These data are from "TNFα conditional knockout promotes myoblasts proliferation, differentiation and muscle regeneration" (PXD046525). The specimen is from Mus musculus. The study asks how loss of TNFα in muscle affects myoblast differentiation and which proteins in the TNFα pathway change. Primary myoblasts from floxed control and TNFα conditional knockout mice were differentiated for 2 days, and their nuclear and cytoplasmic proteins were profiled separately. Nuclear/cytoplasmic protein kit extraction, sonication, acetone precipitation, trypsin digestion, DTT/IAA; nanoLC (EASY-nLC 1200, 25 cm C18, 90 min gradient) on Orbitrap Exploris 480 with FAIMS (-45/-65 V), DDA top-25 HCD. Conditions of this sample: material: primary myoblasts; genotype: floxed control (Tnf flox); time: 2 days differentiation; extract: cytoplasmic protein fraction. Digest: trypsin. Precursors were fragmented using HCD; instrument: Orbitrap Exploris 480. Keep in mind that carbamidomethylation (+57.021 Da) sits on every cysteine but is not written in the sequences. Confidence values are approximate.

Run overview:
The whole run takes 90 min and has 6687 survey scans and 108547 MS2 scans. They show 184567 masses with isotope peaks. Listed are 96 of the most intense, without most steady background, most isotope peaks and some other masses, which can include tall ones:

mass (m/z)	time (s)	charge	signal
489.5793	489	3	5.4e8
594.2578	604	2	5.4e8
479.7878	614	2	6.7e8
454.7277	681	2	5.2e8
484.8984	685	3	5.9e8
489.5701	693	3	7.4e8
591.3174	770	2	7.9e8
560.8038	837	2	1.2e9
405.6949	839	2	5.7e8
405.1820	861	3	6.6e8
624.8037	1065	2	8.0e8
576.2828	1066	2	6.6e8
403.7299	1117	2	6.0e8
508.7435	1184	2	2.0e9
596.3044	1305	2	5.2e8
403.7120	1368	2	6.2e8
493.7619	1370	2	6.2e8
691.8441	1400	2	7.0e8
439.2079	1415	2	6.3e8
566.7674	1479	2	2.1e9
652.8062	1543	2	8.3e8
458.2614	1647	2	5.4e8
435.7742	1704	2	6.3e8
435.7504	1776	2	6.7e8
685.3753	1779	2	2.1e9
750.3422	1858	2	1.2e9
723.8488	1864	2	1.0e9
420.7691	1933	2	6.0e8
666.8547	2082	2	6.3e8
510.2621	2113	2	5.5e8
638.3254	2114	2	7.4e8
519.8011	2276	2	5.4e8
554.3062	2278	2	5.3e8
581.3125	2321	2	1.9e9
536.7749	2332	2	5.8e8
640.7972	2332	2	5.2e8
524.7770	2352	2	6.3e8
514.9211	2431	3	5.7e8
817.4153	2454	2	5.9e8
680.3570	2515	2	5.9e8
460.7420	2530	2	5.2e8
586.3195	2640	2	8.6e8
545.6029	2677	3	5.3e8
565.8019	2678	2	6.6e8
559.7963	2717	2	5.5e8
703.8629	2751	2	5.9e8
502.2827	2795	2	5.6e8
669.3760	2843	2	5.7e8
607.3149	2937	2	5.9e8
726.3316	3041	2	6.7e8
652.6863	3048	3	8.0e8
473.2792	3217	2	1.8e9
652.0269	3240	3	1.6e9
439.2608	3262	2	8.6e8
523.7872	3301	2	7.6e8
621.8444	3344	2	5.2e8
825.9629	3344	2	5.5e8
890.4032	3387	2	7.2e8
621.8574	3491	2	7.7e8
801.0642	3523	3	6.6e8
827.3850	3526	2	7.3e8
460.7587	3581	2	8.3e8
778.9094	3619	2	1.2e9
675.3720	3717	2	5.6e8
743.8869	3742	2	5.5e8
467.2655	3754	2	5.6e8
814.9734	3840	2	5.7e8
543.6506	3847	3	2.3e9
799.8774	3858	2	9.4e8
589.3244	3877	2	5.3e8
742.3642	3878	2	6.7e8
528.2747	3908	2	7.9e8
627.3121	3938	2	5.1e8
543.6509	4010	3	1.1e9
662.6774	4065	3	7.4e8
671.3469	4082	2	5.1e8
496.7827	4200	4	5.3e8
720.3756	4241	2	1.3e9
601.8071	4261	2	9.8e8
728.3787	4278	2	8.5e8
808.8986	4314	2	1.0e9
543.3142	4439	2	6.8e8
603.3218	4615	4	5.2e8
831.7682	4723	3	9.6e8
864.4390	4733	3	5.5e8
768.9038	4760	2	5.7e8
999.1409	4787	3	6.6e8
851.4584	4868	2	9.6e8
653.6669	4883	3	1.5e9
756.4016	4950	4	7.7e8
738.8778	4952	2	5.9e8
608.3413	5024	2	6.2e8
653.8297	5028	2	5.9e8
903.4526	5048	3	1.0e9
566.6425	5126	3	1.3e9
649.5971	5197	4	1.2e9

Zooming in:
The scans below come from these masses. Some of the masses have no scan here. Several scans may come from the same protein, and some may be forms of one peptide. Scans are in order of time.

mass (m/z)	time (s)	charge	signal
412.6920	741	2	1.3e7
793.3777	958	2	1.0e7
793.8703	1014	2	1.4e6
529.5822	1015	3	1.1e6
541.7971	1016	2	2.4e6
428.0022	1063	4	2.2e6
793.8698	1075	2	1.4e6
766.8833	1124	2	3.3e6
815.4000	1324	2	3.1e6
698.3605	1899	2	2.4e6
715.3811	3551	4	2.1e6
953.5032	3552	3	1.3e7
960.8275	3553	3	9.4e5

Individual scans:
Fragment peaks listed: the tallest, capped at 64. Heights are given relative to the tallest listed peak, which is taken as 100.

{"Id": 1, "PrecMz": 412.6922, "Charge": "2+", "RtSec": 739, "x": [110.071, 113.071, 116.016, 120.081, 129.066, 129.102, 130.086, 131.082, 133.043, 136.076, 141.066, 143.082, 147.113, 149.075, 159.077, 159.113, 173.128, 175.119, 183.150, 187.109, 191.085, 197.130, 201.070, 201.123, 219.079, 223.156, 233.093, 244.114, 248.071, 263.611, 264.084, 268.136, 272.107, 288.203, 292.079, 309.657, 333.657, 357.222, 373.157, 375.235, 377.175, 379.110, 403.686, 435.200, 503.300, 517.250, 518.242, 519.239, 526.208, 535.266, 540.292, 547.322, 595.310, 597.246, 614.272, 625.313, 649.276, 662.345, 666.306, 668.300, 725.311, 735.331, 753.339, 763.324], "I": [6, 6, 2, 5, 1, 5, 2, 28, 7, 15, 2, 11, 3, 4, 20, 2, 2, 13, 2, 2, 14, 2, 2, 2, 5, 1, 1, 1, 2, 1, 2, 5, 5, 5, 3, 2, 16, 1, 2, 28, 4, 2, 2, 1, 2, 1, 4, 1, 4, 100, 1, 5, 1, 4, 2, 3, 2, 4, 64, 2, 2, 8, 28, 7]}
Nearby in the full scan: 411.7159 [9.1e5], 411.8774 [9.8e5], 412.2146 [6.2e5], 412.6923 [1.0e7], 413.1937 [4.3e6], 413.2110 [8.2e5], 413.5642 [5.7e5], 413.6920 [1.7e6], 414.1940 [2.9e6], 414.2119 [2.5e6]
Proposed peptide: ASMCSIR
Match confidence: very strong, 99%
Explained peaks:
mz,ion
131.08,a2
133.04,imm(C(cam))
141.07,b2-18
159.08,b2
173.13,internal SI-28
175.12,y1
191.09,internal SM-28
201.07,internal SM-18
201.12,internal SI
219.08,internal SM
248.07,internal CS
264.08,internal MC-28
268.14,y4^2
272.11,b3-18
288.20,y2
292.08,internal MC
333.66,y5^2
357.22,y3-18
375.24,y3
377.18,y6^2
379.11,internal SMC
403.69,p-18^2
518.24,y4-17
535.27,y4
649.28,y5-17
666.31,y5
735.33,y6-18
753.34,y6

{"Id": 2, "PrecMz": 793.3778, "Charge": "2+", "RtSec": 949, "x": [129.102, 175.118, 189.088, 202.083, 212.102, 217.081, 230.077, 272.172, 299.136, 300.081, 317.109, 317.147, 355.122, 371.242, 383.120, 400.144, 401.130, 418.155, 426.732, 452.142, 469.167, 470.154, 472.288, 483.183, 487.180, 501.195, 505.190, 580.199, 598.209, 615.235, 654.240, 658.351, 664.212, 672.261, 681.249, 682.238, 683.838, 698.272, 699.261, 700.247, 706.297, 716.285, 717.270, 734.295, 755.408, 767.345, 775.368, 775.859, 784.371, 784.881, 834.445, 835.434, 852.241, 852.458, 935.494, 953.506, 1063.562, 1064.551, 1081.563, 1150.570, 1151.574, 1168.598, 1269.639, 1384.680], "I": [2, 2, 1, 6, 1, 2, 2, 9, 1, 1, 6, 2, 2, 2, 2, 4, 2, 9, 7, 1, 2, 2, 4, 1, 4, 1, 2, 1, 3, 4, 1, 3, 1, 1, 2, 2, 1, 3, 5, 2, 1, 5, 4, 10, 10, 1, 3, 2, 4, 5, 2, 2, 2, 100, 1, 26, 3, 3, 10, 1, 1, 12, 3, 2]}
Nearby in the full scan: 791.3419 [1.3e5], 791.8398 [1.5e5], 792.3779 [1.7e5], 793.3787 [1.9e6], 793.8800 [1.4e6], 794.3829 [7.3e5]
Proposed peptide: SNDTSQTPPGETVPR
Match confidence: very strong, 99%
Explained peaks:
mz,ion
175.12,y1
189.09,internal TS
202.08,b2
217.08,internal DT
230.08,internal ND
272.17,y2
299.14,internal TSQ-18
300.08,b3-17
317.11,b3
317.15,internal TSQ
371.24,y3
400.14,b4-18
401.13,b4-17
418.16,b4
426.73,y8^2
472.29,y4
487.18,b5-18
505.19,b5
615.24,b6-18
658.35,y6
683.84,y13-18^2
706.30,a7
716.29,b7-18
717.27,b7-17
734.30,b7
755.41,y7
784.37,p-18^2
834.45,y8-18
835.43,y8-17
852.46,y8
935.49,y9-18
953.51,y9
1063.56,y10-18
1081.56,y10
1151.57,y11-17
1168.60,y11
1269.64,y12
1384.68,y13

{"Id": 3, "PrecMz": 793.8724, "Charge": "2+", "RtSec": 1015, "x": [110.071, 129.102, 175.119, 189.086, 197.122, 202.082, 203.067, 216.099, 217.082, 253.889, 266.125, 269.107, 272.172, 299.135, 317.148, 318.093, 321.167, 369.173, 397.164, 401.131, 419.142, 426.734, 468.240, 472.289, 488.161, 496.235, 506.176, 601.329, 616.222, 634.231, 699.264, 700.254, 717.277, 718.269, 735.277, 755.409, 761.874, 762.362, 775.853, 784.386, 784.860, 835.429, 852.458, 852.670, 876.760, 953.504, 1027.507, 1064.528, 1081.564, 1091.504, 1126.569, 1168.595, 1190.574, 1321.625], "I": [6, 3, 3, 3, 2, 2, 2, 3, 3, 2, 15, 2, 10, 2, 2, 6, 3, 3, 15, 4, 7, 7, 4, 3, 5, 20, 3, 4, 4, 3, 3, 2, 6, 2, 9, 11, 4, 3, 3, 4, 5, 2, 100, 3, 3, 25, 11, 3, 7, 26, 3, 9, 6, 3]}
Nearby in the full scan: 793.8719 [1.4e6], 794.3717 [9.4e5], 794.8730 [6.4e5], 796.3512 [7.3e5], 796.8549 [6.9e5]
Relative to scan 2, the neutral mass is about 0.99 Da heavier. Recurring here: that scan's y2, y4, y7, y8, y8^2, y9, y10 and y11. Moved by the same mass: scan 2's b2 to 203.07, b3 to 318.09, b4 to 419.14, b5 to 506.18, b7 to 735.28.
Proposed peptide: SN[Deamidated]DTSQTPPGETVPR
Match confidence: strong, 95%
Explained peaks:
mz,ion
175.12,y1
189.09,internal TS
203.07,b2
216.10,internal SQ
217.08,internal DT
272.17,y2
299.14,internal TSQ-18
317.15,internal TSQ
318.09,b3
401.13,b4-18
419.14,b4
426.73,y8^2
472.29,y4
488.16,b5-18
506.18,b5
601.33,y5
616.22,b6-18
634.23,b6
717.28,b7-18
735.28,b7
755.41,y7
784.86,p-18^2
835.43,y8-17
852.46,y8
953.50,y9
1064.53,y10-17
1081.56,y10
1168.60,y11

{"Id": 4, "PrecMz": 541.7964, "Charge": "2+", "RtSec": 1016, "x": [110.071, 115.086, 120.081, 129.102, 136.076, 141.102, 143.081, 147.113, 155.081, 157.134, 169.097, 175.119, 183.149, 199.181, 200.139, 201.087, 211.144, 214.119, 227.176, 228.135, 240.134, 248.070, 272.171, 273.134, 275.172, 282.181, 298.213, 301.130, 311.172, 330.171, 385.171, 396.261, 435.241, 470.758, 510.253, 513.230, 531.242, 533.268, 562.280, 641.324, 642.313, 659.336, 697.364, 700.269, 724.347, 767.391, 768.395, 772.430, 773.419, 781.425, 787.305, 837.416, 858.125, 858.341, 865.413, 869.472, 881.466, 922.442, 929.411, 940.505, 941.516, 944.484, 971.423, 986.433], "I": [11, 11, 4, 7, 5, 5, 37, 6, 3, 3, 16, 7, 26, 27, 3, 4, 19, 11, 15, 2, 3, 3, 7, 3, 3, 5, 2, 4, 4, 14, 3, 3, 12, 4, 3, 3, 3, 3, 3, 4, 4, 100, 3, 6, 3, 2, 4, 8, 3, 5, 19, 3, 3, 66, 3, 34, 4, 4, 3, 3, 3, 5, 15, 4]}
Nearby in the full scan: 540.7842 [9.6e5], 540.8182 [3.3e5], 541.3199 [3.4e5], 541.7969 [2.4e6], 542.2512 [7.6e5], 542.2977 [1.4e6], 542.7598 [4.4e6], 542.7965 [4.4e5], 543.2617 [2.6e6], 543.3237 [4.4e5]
Proposed peptide: AAAPLPGTEQK
Match confidence: very strong, 99%
Explained peaks:
mz,ion
115.09,a2
129.10,y1-18
141.10,internal AP-28
143.08,b2
147.11,y1
155.08,internal PG
169.10,internal AP
183.15,internal PL-28
211.14,internal PL
214.12,b3
240.13,internal AAP
273.13,y5-17^2
275.17,y2
282.18,internal APL
311.17,b4
330.17,y6^2
385.17,internal PGTE
435.24,y8^2
470.76,y9^2
513.23,internal PGTEQ
562.28,y5
641.32,y6-18
642.31,y6-17
659.34,y6
869.47,y8
940.51,y9
941.52,y9+i

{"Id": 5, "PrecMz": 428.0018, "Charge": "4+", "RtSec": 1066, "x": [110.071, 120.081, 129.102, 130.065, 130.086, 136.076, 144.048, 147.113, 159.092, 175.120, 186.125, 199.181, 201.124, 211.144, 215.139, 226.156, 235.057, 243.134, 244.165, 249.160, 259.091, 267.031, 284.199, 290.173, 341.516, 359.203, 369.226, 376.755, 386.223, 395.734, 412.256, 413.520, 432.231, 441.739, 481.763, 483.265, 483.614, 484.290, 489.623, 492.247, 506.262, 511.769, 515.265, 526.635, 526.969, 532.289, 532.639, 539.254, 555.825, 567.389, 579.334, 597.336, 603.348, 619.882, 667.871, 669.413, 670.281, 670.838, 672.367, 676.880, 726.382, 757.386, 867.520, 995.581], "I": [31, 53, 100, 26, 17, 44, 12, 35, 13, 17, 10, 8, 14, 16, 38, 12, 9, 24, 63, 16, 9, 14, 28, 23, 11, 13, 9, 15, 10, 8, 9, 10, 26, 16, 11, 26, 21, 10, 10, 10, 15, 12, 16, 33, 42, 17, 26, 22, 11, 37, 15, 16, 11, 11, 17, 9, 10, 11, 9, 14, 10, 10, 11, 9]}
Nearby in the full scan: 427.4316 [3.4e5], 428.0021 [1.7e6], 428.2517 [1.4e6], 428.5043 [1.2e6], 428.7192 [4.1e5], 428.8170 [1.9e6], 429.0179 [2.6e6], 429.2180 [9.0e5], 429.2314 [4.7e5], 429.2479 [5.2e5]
Proposed peptide: LEEVKDKDGKPLLPK
Match confidence: very strong, 99%
Explained peaks:
mz,ion
129.10,y1-18
130.09,y1-17
147.11,y1
215.14,a2
226.16,y2-18
243.13,b2
244.17,y2
284.20,y5^2
376.76,y7^2
489.62,y13^3
532.64,y14^3
555.83,y10^2
567.39,y5
619.88,y11^2
667.87,b12-18^2
669.41,y12^2
676.88,b12^2
867.52,y8

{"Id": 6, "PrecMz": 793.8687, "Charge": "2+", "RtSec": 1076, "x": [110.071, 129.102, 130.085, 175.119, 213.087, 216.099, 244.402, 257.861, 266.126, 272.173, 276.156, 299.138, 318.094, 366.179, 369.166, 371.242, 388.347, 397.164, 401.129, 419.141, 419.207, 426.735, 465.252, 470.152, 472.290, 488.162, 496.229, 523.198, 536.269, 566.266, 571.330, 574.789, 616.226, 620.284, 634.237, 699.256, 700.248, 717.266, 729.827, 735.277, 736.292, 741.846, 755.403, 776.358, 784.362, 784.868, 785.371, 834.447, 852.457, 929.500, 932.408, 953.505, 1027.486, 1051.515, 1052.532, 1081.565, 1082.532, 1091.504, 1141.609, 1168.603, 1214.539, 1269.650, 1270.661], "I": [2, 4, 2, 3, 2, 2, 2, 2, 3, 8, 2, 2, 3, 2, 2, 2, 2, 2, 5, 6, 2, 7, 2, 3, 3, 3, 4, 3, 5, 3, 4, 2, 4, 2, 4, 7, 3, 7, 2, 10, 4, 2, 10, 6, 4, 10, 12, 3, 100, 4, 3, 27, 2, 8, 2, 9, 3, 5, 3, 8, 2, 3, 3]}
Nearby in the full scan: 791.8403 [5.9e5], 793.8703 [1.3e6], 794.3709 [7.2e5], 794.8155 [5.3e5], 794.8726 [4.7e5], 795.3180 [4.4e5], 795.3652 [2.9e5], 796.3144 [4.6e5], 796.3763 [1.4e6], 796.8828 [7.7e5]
Same precursor as scan 3. Recurring here: scan 3's y2, y4, y7, y8, y8^2, y9, y10 and y11.
Proposed peptide: SN[Deamidated]DTSQTPPGETVPR
Match confidence: strong, 95%
Explained peaks:
mz,ion
175.12,y1
216.10,internal SQ
272.17,y2
318.09,b3
371.24,y3
401.13,b4-18
419.14,b4
426.74,y8^2
472.29,y4
488.16,b5-18
616.23,b6-18
634.24,b6
717.27,b7-18
735.28,b7
741.85,y14-17^2
755.40,y7
784.87,p-18^2
785.37,p-18^2+i
834.45,y8-18
852.46,y8
953.51,y9
1081.57,y10
1168.60,y11
1269.65,y12
1270.66,y12+i

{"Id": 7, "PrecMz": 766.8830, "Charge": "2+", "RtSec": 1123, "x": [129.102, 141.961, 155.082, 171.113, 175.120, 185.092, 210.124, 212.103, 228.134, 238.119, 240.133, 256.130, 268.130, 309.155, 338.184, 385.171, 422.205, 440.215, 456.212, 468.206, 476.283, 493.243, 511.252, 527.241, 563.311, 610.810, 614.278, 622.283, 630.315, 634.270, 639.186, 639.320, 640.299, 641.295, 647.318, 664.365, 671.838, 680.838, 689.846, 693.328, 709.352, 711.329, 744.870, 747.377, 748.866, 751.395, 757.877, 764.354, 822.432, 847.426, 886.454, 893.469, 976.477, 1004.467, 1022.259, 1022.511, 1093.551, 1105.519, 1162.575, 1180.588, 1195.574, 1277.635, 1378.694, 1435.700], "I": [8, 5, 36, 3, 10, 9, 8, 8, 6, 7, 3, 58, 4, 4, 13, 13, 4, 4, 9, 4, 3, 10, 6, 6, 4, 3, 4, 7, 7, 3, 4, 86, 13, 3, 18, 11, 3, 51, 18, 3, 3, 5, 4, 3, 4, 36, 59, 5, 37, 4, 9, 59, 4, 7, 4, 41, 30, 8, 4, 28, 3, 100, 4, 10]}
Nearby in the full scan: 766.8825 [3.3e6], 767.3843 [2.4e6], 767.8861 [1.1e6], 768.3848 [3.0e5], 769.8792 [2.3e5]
Proposed peptide: PGTPSAEAASTSSTLR
Match confidence: strong, 90%
Explained peaks:
mz,ion
155.08,b2
175.12,y1
185.09,internal PS
228.13,a3
238.12,b3-18
256.13,b3
385.17,internal PSAE
422.21,b5-18
440.22,b5
456.21,internal PSAEA
476.28,y4
493.24,b6-18
511.25,b6
563.31,y5
622.28,b7-18
630.32,y13-18^2
639.32,y13^2
640.30,b7
664.37,y6
680.84,y14-18^2
689.85,y14^2
693.33,b8-18
709.35,y15-18^2
711.33,b8
751.40,y7
757.88,p-18^2
764.35,b9-18
822.43,y8
893.47,y9
1022.51,y10
1093.55,y11
1162.58,y12-18
1180.59,y12
1277.64,y13
1378.69,y14
1435.70,y15

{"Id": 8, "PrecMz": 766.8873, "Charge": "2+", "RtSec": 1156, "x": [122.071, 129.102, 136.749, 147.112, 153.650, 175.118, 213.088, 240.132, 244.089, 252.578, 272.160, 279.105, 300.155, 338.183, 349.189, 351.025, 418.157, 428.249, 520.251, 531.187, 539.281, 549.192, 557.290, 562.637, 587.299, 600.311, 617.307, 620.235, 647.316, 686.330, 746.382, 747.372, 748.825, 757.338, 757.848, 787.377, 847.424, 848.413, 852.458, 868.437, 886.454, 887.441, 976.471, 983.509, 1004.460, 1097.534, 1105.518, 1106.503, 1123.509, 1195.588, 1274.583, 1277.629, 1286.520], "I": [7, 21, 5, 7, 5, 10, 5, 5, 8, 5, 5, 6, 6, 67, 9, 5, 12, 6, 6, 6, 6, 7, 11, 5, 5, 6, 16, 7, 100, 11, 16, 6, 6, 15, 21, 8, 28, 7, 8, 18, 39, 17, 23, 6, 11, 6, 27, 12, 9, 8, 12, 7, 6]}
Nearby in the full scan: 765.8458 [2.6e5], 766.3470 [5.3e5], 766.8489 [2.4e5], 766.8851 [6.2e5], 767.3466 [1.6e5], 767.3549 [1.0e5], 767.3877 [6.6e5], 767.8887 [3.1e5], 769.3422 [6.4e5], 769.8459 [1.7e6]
Proposed peptide: LGEKEETVPPDYR
Match confidence: very strong, 99%
Explained peaks:
mz,ion
175.12,y1
213.09,internal PD
272.16,a3
300.16,b3
338.18,y2
428.25,b4
539.28,b5-18
557.29,b5
617.31,y10^2
647.32,y5
686.33,b6
746.38,y6
787.38,b7
847.42,y7
868.44,b8-18
886.45,b8
976.47,y8
983.51,b9
1105.52,y9
1195.59,b11

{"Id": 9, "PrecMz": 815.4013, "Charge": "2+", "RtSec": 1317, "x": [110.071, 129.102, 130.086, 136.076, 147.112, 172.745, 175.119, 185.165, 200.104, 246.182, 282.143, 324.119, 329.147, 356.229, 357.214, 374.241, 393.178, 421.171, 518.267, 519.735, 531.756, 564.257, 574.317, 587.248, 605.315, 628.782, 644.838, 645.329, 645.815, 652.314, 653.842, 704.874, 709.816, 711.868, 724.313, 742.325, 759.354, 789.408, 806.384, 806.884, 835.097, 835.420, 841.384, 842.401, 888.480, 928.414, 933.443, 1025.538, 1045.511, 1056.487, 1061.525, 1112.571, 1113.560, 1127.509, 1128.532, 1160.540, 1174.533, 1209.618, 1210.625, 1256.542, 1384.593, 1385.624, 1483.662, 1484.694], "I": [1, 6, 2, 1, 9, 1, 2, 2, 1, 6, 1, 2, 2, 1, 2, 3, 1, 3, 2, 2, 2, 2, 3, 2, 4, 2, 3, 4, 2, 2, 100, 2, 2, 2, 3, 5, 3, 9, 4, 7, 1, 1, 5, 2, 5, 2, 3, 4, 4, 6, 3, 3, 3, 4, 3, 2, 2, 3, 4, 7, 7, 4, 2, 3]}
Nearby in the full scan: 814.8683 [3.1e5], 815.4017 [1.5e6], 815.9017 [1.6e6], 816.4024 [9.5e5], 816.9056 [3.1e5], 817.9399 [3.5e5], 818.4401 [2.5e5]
Proposed peptide: [Gln->pyro-Glu]-QPDPPSHVSQAEQVK
Match confidence: very strong, 99%
Explained peaks:
mz,ion
110.07,imm(H)
129.10,y1-18
130.09,y1-17
147.11,y1
200.10,internal QA
246.18,y2
282.14,internal PPS
324.12,b3
329.15,internal QAE
356.23,y3-18
357.21,y3-17
374.24,y3
393.18,a4
421.17,b4
519.74,b10-18^2
564.26,b11^2
574.32,y5
587.25,b6-18
605.32,y11^2
628.78,b12^2
644.84,y12-18^2
645.33,y12-17^2
653.84,y12^2
724.31,b7-18
742.33,b7
789.41,y7
806.38,p-18^2
806.88,p-17^2
841.38,b8
888.48,y8
928.41,b9
1025.54,y9
1056.49,b10
1112.57,y10
1127.51,b11
1209.62,y11
1256.54,b12
1483.66,b14

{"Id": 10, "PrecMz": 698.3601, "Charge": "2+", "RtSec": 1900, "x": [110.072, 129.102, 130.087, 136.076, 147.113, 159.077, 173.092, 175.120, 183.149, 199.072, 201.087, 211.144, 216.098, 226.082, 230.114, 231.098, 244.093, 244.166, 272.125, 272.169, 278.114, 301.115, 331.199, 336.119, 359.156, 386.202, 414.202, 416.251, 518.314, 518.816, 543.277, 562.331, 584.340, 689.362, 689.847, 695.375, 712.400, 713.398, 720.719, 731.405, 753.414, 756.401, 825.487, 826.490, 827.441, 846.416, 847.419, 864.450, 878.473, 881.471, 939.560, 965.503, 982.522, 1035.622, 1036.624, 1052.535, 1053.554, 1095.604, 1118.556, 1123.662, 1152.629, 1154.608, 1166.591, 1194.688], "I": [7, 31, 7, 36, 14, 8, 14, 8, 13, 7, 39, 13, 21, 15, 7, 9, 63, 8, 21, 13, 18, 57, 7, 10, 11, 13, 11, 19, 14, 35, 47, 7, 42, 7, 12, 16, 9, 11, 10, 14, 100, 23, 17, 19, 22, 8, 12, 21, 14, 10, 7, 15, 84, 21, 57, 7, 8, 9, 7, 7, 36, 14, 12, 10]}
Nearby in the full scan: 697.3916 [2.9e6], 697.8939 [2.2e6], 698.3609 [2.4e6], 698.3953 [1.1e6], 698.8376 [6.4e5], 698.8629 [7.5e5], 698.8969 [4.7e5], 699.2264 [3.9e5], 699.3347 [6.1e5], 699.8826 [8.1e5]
Proposed peptide: NEGITQPLPDSPK
Match confidence: very strong, 99%
Explained peaks:
mz,ion
129.10,y1-18
130.09,y1-17
147.11,y1
183.15,internal PL-28
211.14,internal PL
216.10,a2
226.08,b2-18
230.11,internal TQ
244.09,b2
244.17,y2
301.12,b3
331.20,y3
386.20,a4
414.20,b4
543.28,y5
689.85,p-17^2
753.41,y7
864.45,y8-17
881.47,y8
965.50,y9-17
982.52,y9
1095.60,y10
1152.63,y11

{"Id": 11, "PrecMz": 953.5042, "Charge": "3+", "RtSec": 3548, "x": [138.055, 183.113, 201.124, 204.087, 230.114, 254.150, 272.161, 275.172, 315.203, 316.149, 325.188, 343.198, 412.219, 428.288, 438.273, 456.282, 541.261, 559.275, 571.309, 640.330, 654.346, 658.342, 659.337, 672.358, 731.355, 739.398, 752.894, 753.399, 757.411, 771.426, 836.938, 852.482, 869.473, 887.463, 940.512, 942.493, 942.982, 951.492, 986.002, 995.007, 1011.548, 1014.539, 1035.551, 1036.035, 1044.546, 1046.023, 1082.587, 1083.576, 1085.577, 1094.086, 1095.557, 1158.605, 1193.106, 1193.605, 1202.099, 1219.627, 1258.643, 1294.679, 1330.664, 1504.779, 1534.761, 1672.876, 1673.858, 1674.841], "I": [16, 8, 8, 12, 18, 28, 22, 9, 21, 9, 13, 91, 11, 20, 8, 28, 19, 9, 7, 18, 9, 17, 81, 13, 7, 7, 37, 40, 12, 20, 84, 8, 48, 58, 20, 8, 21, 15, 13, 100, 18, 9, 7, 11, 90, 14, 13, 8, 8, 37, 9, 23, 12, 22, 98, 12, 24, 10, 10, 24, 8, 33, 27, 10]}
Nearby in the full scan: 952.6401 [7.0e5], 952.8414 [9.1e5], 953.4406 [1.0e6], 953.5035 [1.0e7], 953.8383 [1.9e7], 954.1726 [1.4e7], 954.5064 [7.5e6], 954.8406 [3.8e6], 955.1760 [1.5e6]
Against scan 4, this peptide measures about 1775.91 Da heavier. Recurring here: scan 4's y2, y6, y8 and y9.
Proposed peptide: LSAAISEVVSQTPAPSTHAAAPLPGTEQK
Match confidence: very strong, 99%
Explained peaks:
mz,ion
183.11,b2-18
201.12,b2
230.11,internal QT
254.15,b3-18
272.16,b3
275.17,y2
315.20,a4
316.15,internal SEV
325.19,b4-18
343.20,b4
428.29,a5
438.27,b5-18
456.28,b5
654.35,b7-18
659.34,y6
672.36,b7
752.89,y15^2
753.40,y15^2+i
771.43,b8
836.94,y17^2
852.48,b9-18
869.47,y8
887.46,y18^2
940.51,y9
942.49,y19-18^2
942.98,y19-17^2
951.49,y19^2
986.00,y20-18^2
995.01,y20^2
1011.55,y10
1036.04,y21-17^2
1044.55,y21^2
1082.59,y11
1085.58,b11
1094.09,y22^2
1158.61,y23^2
1193.11,y24-18^2
1193.61,y24-17^2
1504.78,y15
1672.88,y17

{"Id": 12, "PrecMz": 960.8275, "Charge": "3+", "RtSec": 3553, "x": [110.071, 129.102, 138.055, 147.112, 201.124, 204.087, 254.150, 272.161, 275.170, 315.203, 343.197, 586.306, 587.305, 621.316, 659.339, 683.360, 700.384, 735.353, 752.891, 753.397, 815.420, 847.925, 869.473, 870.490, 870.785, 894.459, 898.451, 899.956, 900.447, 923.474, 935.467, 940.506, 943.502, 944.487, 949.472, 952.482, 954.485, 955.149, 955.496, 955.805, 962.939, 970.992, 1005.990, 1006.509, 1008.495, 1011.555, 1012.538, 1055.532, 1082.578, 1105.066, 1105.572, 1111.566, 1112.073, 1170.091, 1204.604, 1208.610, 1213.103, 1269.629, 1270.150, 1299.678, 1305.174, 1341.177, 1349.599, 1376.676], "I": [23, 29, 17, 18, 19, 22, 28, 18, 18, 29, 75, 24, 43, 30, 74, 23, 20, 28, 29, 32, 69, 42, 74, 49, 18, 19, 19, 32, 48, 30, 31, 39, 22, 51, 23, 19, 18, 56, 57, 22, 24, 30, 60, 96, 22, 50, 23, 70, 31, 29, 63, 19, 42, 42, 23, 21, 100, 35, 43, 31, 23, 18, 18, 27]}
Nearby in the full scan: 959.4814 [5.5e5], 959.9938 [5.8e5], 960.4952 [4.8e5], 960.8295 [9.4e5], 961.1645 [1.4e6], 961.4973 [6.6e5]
Proposed peptide: none found

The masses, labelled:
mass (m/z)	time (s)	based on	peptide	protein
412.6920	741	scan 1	ASMCSIR	Cast
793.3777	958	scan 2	SNDTSQTPPGETVPR	Cast
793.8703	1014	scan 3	SN[Deamidated]DTSQTPPGETVPR	Cast
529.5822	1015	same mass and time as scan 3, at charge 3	SN[Deamidated]DTSQTPPGETVPR	Cast
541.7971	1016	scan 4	AAAPLPGTEQK	Cast
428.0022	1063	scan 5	LEEVKDKDGKPLLPK	Cast
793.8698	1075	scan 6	SN[Deamidated]DTSQTPPGETVPR	Cast
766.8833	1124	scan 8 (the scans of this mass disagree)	LGEKEETVPPDYR	Cast
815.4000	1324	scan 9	[Gln->pyro-Glu]-QPDPPSHVSQAEQVK	Cast
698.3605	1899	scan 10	NEGITQPLPDSPK	Cast
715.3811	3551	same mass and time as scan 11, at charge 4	LSAAISEVVSQTPAPSTHAAAPLPGTEQK	Cast
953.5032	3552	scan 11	LSAAISEVVSQTPAPSTHAAAPLPGTEQK	Cast
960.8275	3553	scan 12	unassigned	-

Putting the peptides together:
- Scans 1, 2, 3, 4, 5, 6, 8, 9, 10 and 11: 8 peptides of Calpastatin (Cast, P51125). These scans cover residues 293-305, 382-396, 473-494, 548-575 and 613-641 of its 788 residues.